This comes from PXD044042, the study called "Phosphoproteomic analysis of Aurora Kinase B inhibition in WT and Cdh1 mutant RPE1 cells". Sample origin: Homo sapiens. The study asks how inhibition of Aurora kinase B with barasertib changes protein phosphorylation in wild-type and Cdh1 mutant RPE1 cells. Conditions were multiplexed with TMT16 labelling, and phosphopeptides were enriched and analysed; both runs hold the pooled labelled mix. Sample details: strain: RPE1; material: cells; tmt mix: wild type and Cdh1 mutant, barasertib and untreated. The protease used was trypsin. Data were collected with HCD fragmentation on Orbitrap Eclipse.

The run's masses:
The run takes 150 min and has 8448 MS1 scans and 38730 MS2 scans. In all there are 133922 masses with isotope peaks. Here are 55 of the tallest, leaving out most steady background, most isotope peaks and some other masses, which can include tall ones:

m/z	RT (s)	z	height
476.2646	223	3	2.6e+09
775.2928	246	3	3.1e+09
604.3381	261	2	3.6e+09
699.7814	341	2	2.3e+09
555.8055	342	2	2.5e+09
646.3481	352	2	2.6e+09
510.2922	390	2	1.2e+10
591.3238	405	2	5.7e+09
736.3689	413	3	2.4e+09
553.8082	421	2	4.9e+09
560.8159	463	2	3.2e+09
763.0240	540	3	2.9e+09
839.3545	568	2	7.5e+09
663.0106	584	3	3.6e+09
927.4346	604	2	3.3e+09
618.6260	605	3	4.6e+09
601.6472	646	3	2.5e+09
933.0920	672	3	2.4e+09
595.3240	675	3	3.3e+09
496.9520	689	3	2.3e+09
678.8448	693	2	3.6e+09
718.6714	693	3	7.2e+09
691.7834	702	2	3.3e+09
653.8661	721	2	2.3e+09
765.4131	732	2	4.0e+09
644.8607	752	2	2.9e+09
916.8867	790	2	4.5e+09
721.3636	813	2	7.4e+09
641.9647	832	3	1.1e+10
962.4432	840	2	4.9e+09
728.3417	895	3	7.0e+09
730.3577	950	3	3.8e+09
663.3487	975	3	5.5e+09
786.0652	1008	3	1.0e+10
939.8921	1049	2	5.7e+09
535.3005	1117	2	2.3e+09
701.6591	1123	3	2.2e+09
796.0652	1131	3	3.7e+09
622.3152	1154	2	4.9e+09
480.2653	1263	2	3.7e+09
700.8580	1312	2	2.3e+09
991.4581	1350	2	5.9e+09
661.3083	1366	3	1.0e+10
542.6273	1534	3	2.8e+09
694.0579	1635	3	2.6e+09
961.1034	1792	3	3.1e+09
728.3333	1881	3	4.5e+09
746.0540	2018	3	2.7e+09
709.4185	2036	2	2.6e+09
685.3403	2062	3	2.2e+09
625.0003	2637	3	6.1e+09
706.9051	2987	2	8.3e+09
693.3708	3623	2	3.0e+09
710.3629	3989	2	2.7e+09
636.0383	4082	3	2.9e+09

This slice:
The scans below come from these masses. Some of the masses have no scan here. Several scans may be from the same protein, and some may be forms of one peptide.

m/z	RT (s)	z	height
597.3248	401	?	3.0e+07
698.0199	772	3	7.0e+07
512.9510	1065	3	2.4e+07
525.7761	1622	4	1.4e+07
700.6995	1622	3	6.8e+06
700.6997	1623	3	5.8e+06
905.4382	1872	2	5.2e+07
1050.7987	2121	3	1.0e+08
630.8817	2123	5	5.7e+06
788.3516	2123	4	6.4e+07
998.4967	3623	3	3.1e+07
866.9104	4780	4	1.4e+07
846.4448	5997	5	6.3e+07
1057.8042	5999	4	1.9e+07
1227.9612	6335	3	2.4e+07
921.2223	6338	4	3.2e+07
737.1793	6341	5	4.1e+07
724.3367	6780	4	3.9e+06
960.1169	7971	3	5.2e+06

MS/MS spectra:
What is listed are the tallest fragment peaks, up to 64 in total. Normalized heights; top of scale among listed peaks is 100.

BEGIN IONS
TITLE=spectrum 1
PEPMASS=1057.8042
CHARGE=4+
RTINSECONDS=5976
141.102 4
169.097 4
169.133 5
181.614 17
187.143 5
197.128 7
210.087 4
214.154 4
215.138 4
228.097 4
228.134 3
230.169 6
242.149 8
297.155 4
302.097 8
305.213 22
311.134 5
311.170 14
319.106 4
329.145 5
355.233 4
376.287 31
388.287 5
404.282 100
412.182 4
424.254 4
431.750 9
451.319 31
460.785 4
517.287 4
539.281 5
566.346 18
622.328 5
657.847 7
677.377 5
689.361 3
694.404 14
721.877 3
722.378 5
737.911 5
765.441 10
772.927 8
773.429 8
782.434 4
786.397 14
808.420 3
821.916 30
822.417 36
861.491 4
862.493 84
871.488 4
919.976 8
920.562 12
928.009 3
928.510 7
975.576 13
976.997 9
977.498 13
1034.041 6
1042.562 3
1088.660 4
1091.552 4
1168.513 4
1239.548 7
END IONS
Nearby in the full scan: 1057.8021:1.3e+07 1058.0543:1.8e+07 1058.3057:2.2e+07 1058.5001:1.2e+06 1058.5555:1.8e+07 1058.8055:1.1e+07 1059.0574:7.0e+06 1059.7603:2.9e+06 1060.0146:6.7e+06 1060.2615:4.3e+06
Putative IDs:
  [+304.2071]-VPPPRS[+79.9663]PQAQEAPVNIDEGLTGC[+57.0215]TIQLLPAQDK[+304.2071], 99%
Fragment matches: 451.319 [y1] | 566.346 [y2] | 694.404 [y3] | 765.441 [y4] | 862.493 [y5] | 431.750 [y5 2+] | 975.576 [y6] | 1088.660 [y7] | 404.282 [b1] | 622.328 [b8 2+] | 657.847 [b9 2+] | 721.877 [b10 2+] | 786.397 [b11 2+] | 821.916 [b12 2+] | 919.976 [b14 2+] | 976.997 [b15 2+] | 677.377 [y3-NH3] | 920.562 [b6-H3PO4] | 460.785 [b6-H3PO4 2+] | 772.927 [b12-H3PO4 2+] | 928.009 [b15-H3PO4 2+] | 376.287 [a1] | 141.102 [int. AP-CO] | 169.097 [int. AP] | 169.133 [int. PV-CO] | 187.143 [int. LT-CO] | 197.128 [int. PV] | 214.154 [int. IQ-CO] | 215.138 [int. LT] | 228.134 [int. NI] | 242.149 [int. IQ] | 297.155 [int. PQA] | 302.097 [int. DEG] | 311.134 [int. AQE-H2O] | 311.170 [int. PVN] | 319.106 [int. TGC[+57.0215]] | 329.145 [int. AQE] | 355.233 [int. IQL] | 412.182 [int. PAQD] | 424.254 [int. PVNI] | 539.281 [int. PVNID] | 305.213 [whole tag] | 722.378 [b10 2+ 13C] | 773.429 [b12-H3PO4 2+ 13C] | 822.417 [b12 2+ 13C] | 928.510 [b15-H3PO4 2+ 13C] | 977.498 [b15 2+ 13C]

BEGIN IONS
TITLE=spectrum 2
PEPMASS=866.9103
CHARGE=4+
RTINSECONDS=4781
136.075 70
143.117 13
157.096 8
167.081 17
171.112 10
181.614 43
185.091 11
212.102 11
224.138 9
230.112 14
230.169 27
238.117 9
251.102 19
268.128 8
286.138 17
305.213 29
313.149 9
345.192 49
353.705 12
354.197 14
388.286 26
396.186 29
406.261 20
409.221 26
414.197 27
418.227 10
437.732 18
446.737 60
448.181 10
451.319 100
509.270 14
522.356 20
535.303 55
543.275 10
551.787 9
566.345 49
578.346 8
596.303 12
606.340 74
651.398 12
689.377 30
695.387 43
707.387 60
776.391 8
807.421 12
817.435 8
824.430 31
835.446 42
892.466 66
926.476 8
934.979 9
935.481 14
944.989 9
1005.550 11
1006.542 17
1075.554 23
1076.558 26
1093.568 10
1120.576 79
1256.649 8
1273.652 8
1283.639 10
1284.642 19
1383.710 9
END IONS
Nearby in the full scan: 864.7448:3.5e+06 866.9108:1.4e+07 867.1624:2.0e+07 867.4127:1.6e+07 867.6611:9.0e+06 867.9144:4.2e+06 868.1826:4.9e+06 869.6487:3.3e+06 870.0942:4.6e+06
Putative IDs:
  [+304.2071]-TEATQGLDYVPSAGTIS[+79.9663]PTSS[+79.9663]LEEDK[+304.2071], 55%
  [+304.2071]-TEATQGLDYVPS[+79.9663]AGTISPTSS[+79.9663]LEEDK[+304.2071], 15%
  [+304.2071]-TEATQGLDYVPSAGT[+79.9663]ISPTSS[+79.9663]LEEDK[+304.2071], 5%
  [+304.2071]-TEATQGLDYVPSAGTIS[+79.9663]PTS[+79.9663]SLEEDK[+304.2071], 5%
Fragment matches for the leading candidate: 451.319 [y1] | 566.345 [y2] | 695.387 [y3] | 824.430 [y4] | 406.261 [b1] | 535.303 [b2] | 606.340 [b3] | 707.387 [b4] | 835.446 [b5] | 892.466 [b6] | 1005.550 [b7] | 1120.576 [b8] | 1283.639 [b9] | 1006.542 [y6-H3PO4] | 1093.568 [y7-H3PO4] | 689.377 [b4-H2O] | 817.435 [b5-H2O] | 578.346 [a3] | 143.117 [int. GL-CO] | 157.096 [int. PS-CO] | 167.081 [int. PS-H2O] | 171.112 [int. GL] | 185.091 [int. PS] | 212.102 [int. TQ-H2O] | 230.112 [int. TQ] | 286.138 [int. GLD] | 313.149 [int. PSAG] | 414.197 [int. QGLD] | 136.075 [imm Y] | 305.213 [whole tag]

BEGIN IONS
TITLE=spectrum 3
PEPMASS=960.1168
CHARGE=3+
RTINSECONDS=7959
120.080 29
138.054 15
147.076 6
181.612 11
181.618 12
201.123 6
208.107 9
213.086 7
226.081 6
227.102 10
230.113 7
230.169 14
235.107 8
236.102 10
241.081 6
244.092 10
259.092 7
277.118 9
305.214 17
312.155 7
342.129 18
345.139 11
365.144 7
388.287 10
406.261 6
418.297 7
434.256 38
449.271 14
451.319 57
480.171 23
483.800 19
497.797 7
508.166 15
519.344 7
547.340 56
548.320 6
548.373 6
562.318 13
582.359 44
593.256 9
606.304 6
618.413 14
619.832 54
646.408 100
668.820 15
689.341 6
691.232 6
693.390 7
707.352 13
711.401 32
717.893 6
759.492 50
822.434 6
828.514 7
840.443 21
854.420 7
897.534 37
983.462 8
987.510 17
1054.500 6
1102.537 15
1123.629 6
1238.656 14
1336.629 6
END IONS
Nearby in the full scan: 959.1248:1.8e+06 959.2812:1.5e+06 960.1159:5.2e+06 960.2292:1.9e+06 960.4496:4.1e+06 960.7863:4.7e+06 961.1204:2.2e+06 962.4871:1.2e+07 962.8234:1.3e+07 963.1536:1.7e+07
Putative IDs:
  [+304.2071]-ELVLS[+79.9663]S[+79.9663]PEDLTQDFEEMK[+304.2071], 99%
Fragment matches: 451.319 [y1] | 582.359 [y2] | 711.401 [y3] | 840.443 [y4] | 987.510 [y5] | 1102.537 [y6] | 434.256 [b1] | 547.340 [b2] | 646.408 [b3] | 759.492 [b4] | 693.390 [y3-H2O] | 822.434 [y4-H2O] | 828.514 [b5-H3PO4] | 1336.629 [b9-H3PO4] | 406.261 [a1] | 519.344 [a2] | 618.413 [a3] | 227.102 [int. PE] | 230.113 [int. TQ] | 241.081 [int. EE-H2O] | 244.092 [int. QD] | 259.092 [int. EE] | 277.118 [int. FE] | 342.129 [int. PED] | 345.139 [int. TQD] | 120.080 [imm F] | 305.214 [whole tag]

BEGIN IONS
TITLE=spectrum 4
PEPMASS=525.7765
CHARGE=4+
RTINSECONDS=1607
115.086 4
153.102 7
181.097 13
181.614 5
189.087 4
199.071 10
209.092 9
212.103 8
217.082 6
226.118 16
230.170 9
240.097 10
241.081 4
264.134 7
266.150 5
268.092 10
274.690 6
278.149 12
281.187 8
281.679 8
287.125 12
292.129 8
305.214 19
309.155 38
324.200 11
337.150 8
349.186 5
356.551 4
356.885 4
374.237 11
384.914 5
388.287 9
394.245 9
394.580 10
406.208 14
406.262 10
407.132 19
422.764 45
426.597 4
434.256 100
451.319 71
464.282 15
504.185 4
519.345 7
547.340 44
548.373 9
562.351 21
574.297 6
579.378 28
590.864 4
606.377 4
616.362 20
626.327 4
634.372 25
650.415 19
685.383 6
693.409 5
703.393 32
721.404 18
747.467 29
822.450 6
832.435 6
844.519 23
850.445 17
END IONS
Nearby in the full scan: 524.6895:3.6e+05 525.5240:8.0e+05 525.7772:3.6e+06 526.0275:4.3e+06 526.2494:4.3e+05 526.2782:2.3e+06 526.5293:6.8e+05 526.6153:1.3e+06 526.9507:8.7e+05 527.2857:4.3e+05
Putative IDs:
  [+304.2071]-ELSSEPQT[+79.9663]PPAQK[+304.2071], 99%
Fragment matches: 451.319 [y1] | 579.378 [y2] | 650.415 [y3] | 747.467 [y4] | 374.237 [y4 2+] | 844.519 [y5] | 422.764 [y5 2+] | 434.256 [b1] | 547.340 [b2] | 634.372 [b3] | 721.404 [b4] | 850.445 [b5] | 562.351 [y2-NH3] | 281.679 [y2-NH3 2+] | 464.282 [y6-H3PO4 2+] | 616.362 [b3-H2O] | 703.393 [b4-H2O] | 832.435 [b5-H2O] | 406.262 [a1] | 519.345 [a2] | 606.377 [a3] | 693.409 [a4] | 822.450 [a5] | 189.087 [int. SE-CO] | 199.071 [int. SE-H2O] | 217.082 [int. SE] | 226.118 [int. PQ] | 266.150 [int. PPA] | 407.132 [int. PQT[+79.9663]] | 504.185 [int. PQT[+79.9663]P] | 305.214 [whole tag]

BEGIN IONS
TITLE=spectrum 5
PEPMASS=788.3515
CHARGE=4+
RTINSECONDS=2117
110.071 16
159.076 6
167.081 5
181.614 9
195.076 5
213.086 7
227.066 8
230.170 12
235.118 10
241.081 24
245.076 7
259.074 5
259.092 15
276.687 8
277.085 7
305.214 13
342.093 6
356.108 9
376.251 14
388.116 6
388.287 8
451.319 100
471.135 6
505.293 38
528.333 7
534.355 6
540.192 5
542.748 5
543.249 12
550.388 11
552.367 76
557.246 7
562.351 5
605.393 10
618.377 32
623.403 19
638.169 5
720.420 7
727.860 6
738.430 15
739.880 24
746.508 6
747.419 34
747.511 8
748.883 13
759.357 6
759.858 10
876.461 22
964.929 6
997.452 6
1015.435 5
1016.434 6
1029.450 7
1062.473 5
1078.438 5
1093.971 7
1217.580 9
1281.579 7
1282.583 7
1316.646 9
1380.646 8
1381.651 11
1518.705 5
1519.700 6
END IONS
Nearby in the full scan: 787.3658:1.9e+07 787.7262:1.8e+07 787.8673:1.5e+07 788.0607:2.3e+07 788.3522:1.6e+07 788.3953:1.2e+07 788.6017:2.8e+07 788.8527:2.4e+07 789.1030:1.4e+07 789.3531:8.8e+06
Putative IDs:
  [+304.2071]-AELEEM[+15.9949]EEVHPS[+79.9663]DEEEEDATK[+304.2071], 99%
Fragment matches: 451.319 [y1] | 552.367 [y2] | 276.687 [y2 2+] | 623.403 [y3] | 738.430 [y4] | 376.251 [b1] | 505.293 [b2] | 618.377 [b3] | 747.419 [b4] | 876.461 [b5] | 1281.579 [b8] | 1380.646 [b9] | 759.357 [b10 2+] | 534.355 [y2-H2O] | 605.393 [y3-H2O] | 720.420 [y4-H2O] | 1217.580 [b8-CH4SO] | 1316.646 [b9-CH4SO] | 227.066 [int. DE-H2O] | 235.118 [int. HP] | 241.081 [int. EE-H2O] | 245.076 [int. DE] | 259.074 [int. EM[+15.9949]-H2O] | 259.092 [int. EE] | 277.085 [int. EM[+15.9949]] | 638.169 [int. PS[+79.9663]DEE] | 110.071 [imm H] | 305.214 [whole tag] | 759.858 [b10 2+ 13C] | 1282.583 [b8 13C] | 1381.651 [b9 13C]

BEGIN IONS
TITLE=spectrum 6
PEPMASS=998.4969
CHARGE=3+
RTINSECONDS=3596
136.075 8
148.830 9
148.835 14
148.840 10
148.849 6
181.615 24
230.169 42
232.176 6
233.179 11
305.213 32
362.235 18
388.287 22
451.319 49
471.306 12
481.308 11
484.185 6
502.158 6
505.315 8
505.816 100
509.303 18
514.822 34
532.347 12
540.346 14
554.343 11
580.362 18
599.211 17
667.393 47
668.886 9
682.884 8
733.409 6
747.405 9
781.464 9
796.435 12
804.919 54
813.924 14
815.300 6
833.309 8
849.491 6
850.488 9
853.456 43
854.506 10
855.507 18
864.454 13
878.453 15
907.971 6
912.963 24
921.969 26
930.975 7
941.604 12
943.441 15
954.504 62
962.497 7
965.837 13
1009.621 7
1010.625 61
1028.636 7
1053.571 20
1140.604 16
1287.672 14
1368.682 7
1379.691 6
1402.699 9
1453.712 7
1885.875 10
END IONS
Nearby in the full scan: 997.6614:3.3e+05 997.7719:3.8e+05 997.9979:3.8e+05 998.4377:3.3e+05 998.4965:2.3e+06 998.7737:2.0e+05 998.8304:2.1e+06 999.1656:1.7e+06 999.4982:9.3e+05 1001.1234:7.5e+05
Putative IDs:
  [+304.2071]-GFK[+304.2071]S[+79.9663]PPC[+57.0215]EDFSVTGESEK[+304.2071], 99%
Fragment matches: 451.319 [y1] | 580.362 [y2] | 667.393 [y3] | 796.435 [y4] | 853.456 [y5] | 954.504 [y6] | 1053.571 [y7] | 1140.604 [y8] | 1287.672 [y9] | 1402.699 [y10] | 1885.875 [y14] | 943.441 [y14 2+] | 362.235 [b1] | 509.303 [b2] | 941.604 [b3] | 471.306 [b3 2+] | 1010.625 [b4-H3PO4] | 505.816 [b4-H3PO4 2+] | 554.343 [b5-H3PO4 2+] | 682.884 [b7-H3PO4 2+] | 747.405 [b8-H3PO4 2+] | 804.919 [b9-H3PO4 2+] | 878.453 [b10-H3PO4 2+] | 921.969 [b11-H3PO4 2+] | 481.308 [a2] | 965.837 [parent-H3PO4 3+] | 484.185 [int. PPC[+57.0215]E] | 502.158 [int. PC[+57.0215]ED] | 599.211 [int. PPC[+57.0215]ED] | 305.213 [whole tag]

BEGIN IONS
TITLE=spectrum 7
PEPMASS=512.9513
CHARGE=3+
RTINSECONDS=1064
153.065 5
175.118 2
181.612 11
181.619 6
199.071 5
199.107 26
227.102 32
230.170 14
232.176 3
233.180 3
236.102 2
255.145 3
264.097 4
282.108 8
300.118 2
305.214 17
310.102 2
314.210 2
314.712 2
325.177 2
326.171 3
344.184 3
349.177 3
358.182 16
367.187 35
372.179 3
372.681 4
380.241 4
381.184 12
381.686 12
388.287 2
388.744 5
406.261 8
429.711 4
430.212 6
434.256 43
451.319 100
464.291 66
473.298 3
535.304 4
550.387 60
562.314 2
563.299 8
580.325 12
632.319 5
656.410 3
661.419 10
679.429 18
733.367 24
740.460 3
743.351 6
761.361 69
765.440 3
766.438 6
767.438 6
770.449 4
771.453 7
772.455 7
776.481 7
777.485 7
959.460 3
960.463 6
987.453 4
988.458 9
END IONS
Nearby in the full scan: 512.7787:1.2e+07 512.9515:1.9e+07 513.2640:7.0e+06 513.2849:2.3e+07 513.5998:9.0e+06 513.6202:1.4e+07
Putative IDs:
  [+304.2071]-EES[-18.0106]EPEVK[+304.2071], 80%
  [+304.2071]-EESE[-18.0106]PEVK[+304.2071], 10%
Fragment matches for the leading candidate: 451.319 [y1] | 550.387 [y2] | 679.429 [y3] | 776.481 [y4] | 388.744 [y4 2+] | 434.256 [b1] | 563.299 [b2] | 632.319 [b3] | 761.361 [b4] | 987.453 [b6] | 661.419 [y3-H2O] | 743.351 [b4-H2O] | 406.261 [a1] | 535.304 [a2] | 733.367 [a4] | 959.460 [a6] | 199.071 [int. ES[-18.0106]] | 199.107 [int. EP-CO] | 227.102 [int. EP] | 326.171 [int. PEV] | 305.214 [whole tag]

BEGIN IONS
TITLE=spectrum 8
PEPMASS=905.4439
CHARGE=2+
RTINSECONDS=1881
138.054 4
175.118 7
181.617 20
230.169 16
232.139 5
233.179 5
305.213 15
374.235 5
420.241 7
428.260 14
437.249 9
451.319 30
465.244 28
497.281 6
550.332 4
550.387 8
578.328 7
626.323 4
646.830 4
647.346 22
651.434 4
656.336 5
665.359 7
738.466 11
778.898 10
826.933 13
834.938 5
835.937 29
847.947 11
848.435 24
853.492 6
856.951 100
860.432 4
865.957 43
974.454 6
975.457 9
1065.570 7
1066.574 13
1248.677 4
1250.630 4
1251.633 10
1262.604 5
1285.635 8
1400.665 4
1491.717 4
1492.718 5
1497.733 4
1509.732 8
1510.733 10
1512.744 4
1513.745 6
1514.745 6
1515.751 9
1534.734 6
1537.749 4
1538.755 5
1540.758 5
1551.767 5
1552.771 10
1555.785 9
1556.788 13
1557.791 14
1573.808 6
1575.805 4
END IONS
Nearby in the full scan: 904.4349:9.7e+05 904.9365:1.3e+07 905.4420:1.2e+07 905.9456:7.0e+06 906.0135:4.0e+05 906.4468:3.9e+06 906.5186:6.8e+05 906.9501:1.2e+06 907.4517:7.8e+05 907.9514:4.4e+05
Putative IDs:
  [+304.2071]-C[+57.0215]LS[+79.9663]PDDSTVK[+304.2071], 90%
Fragment matches: 451.319 [y1] | 550.387 [y2] | 651.434 [y3] | 738.466 [y4] | 853.492 [y5] | 1065.570 [y7] | 465.244 [b1] | 578.328 [b2] | 647.346 [b3-H3PO4] | 974.454 [b6-H3PO4] | 437.249 [a1] | 550.332 [a2] | 305.213 [whole tag]

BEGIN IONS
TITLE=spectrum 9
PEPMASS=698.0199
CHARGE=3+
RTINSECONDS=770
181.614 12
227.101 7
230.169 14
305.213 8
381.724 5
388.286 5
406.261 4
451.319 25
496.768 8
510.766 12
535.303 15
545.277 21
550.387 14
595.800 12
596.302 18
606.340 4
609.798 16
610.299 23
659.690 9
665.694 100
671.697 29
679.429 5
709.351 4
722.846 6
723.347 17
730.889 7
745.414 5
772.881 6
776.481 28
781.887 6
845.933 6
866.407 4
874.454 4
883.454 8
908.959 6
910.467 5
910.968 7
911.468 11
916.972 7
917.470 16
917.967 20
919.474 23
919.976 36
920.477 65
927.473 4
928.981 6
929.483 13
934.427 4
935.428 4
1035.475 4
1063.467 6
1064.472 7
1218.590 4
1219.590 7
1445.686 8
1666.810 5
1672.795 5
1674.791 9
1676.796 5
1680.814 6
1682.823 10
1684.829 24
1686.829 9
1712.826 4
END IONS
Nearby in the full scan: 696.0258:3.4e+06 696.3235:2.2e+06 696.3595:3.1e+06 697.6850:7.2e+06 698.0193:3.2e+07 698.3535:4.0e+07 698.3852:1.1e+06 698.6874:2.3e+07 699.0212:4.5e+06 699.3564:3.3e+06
Putative IDs:
  [+304.2071]-TEAREES[+79.9663]EPEVK[+304.2071], 99%
Fragment matches: 451.319 [y1] | 550.387 [y2] | 679.429 [y3] | 776.481 [y4] | 406.261 [b1] | 535.303 [b2] | 606.340 [b3] | 381.724 [b4 2+] | 510.766 [b6 2+] | 745.414 [b4-NH3] | 874.454 [b5-NH3] | 545.277 [b7-H3PO4 2+] | 1218.590 [b8-H3PO4] | 609.798 [b8-H3PO4 2+] | 722.846 [b10-H3PO4 2+] | 305.213 [whole tag] | 610.299 [b8-H3PO4 2+ 13C]

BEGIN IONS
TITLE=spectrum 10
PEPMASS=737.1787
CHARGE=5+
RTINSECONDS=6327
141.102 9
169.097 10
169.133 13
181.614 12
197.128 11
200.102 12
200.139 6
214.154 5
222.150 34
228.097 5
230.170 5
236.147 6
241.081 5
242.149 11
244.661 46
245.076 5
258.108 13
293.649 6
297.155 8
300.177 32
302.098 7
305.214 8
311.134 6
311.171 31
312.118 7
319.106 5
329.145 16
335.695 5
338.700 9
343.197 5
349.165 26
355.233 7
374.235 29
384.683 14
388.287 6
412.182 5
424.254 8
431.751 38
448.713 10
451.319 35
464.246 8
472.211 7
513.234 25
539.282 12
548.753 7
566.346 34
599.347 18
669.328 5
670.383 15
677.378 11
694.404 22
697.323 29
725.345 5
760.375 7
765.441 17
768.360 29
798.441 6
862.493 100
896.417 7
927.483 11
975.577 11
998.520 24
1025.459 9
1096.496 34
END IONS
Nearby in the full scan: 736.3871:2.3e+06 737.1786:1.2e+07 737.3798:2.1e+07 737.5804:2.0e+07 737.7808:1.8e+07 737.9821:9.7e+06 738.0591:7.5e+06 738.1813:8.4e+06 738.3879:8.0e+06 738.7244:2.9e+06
Compared with scan 1, this peptide measures about 546.33 Da lighter. Shared peaks include scan 1's y1, y2, y3, y4, y5, y5 2+ and y6.
Putative IDs:
  [+304.2071]-S[+79.9663]PQAQEAPVNIDEGLTGC[+57.0215]TIQLLPAQDK[+304.2071], 90%
Fragment matches: 451.319 [y1] | 566.346 [y2] | 694.404 [y3] | 765.441 [y4] | 862.493 [y5] | 431.751 [y5 2+] | 975.577 [y6] | 472.211 [b1] | 697.323 [b3] | 768.360 [b4] | 896.417 [b5] | 1025.459 [b6] | 1096.496 [b7] | 677.378 [y3-NH3] | 338.700 [y3-H2O 2+] | 599.347 [b3-H3PO4] | 670.383 [b4-H3PO4] | 798.441 [b5-H3PO4] | 927.483 [b6-H3PO4] | 998.520 [b7-H3PO4] | 669.328 [a3] | 141.102 [int. AP-CO] | 169.097 [int. AP] | 169.133 [int. PV-CO] | 197.128 [int. PV] | 200.102 [int. QA] | 214.154 [int. IQ-CO] | 242.149 [int. IQ] | 245.076 [int. DE] | 258.108 [int. QE] | 297.155 [int. PQA] | 302.098 [int. DEG] | 311.134 [int. AQE-H2O] | 311.171 [int. PVN] | 319.106 [int. TGC[+57.0215]] | 329.145 [int. AQE] | 343.197 [int. TIQ] | 355.233 [int. IQL] | 412.182 [int. PAQD] | 424.254 [int. PVNI] | 539.282 [int. PVNID] | 305.214 [whole tag]

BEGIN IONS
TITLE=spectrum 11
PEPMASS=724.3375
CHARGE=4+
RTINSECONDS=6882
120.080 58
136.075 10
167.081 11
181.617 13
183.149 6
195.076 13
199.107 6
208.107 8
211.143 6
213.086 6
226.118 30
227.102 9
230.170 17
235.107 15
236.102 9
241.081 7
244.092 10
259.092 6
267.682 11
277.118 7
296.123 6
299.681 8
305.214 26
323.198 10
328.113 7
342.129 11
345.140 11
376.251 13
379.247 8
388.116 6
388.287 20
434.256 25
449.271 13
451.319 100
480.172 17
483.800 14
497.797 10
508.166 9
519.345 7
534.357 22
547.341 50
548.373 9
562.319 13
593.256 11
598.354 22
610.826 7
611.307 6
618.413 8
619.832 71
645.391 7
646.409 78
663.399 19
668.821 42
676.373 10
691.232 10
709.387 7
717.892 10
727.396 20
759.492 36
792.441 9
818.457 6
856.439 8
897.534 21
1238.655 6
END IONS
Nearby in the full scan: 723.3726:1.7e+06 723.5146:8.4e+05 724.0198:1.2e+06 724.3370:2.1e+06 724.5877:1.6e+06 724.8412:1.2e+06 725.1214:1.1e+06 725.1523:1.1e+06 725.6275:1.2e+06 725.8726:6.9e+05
Against scan 3, this peptide measures about 15.99 Da heavier. Shared peaks include scan 3's b1, b2, b3, b4 and y1. Moved by the same mass: scan 3's y2 to 598.354, y3 to 727.396, y4 to 856.439.
Putative IDs:
  [+304.2071]-ELVLS[+79.9663]S[+79.9663]PEDLTQDFEEM[+15.9949]K[+304.2071], 90%
Fragment matches: 451.319 [y1] | 598.354 [y2] | 299.681 [y2 2+] | 727.396 [y3] | 856.439 [y4] | 434.256 [b1] | 547.341 [b2] | 646.409 [b3] | 759.492 [b4] | 534.357 [y2-CH4SO] | 267.682 [y2-CH4SO 2+] | 663.399 [y3-CH4SO] | 709.387 [y3-H2O] | 792.441 [y4-CH4SO] | 519.345 [a2] | 618.413 [a3] | 342.129 [int. PED] | 345.140 [int. TQD] | 120.080 [imm F] | 305.214 [whole tag]

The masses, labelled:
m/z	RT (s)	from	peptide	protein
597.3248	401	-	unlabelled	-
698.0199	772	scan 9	[+304.2071]-TEAREES[+79.9663]EPEVK[+304.2071]	MAP1A
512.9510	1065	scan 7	[+304.2071]-EES[-18.0106]EPEVK[+304.2071] (site uncertain)	MAP1A
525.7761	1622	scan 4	[+304.2071]-ELSSEPQT[+79.9663]PPAQK[+304.2071]	MAP1A
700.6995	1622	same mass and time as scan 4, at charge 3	[+304.2071]-ELSSEPQT[+79.9663]PPAQK[+304.2071]	MAP1A
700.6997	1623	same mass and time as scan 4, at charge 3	[+304.2071]-ELSSEPQT[+79.9663]PPAQK[+304.2071]	MAP1A
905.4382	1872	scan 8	[+304.2071]-C[+57.0215]LS[+79.9663]PDDSTVK[+304.2071]	MAP1A
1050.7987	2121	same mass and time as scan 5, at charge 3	[+304.2071]-AELEEM[+15.9949]EEVHPS[+79.9663]DEEEEDATK[+304.2071]	MAP1A
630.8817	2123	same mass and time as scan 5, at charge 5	[+304.2071]-AELEEM[+15.9949]EEVHPS[+79.9663]DEEEEDATK[+304.2071]	MAP1A
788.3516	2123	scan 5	[+304.2071]-AELEEM[+15.9949]EEVHPS[+79.9663]DEEEEDATK[+304.2071]	MAP1A
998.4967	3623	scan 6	[+304.2071]-GFK[+304.2071]S[+79.9663]PPC[+57.0215]EDFSVTGESEK[+304.2071]	MAP1A
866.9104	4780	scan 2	[+304.2071]-TEATQGLDYVPSAGTIS[+79.9663]PTSS[+79.9663]LEEDK[+304.2071] (site uncertain)	MAP1A
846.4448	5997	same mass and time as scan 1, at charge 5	[+304.2071]-VPPPRS[+79.9663]PQAQEAPVNIDEGLTGC[+57.0215]TIQLLPAQDK[+304.2071]	MAP1A
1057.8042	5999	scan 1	[+304.2071]-VPPPRS[+79.9663]PQAQEAPVNIDEGLTGC[+57.0215]TIQLLPAQDK[+304.2071]	MAP1A
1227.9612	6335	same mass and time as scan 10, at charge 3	[+304.2071]-S[+79.9663]PQAQEAPVNIDEGLTGC[+57.0215]TIQLLPAQDK[+304.2071]	MAP1A
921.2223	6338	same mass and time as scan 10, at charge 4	[+304.2071]-S[+79.9663]PQAQEAPVNIDEGLTGC[+57.0215]TIQLLPAQDK[+304.2071]	MAP1A
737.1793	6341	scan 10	[+304.2071]-S[+79.9663]PQAQEAPVNIDEGLTGC[+57.0215]TIQLLPAQDK[+304.2071]	MAP1A
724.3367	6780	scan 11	[+304.2071]-ELVLS[+79.9663]S[+79.9663]PEDLTQDFEEM[+15.9949]K[+304.2071]	MAP1A
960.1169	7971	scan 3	[+304.2071]-ELVLS[+79.9663]S[+79.9663]PEDLTQDFEEMK[+304.2071]	MAP1A

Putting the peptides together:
- Scans 1, 2, 3, 4, 5, 6, 7, 8, 9, 10 and 11: 10 peptides of Microtubule-associated protein 1A (MAP1A, P78559). These scans cover residues 497-509, 522-539, 638-649, 656-676, 880-923, 984-993 and 1064-1096 of its 2803 residues.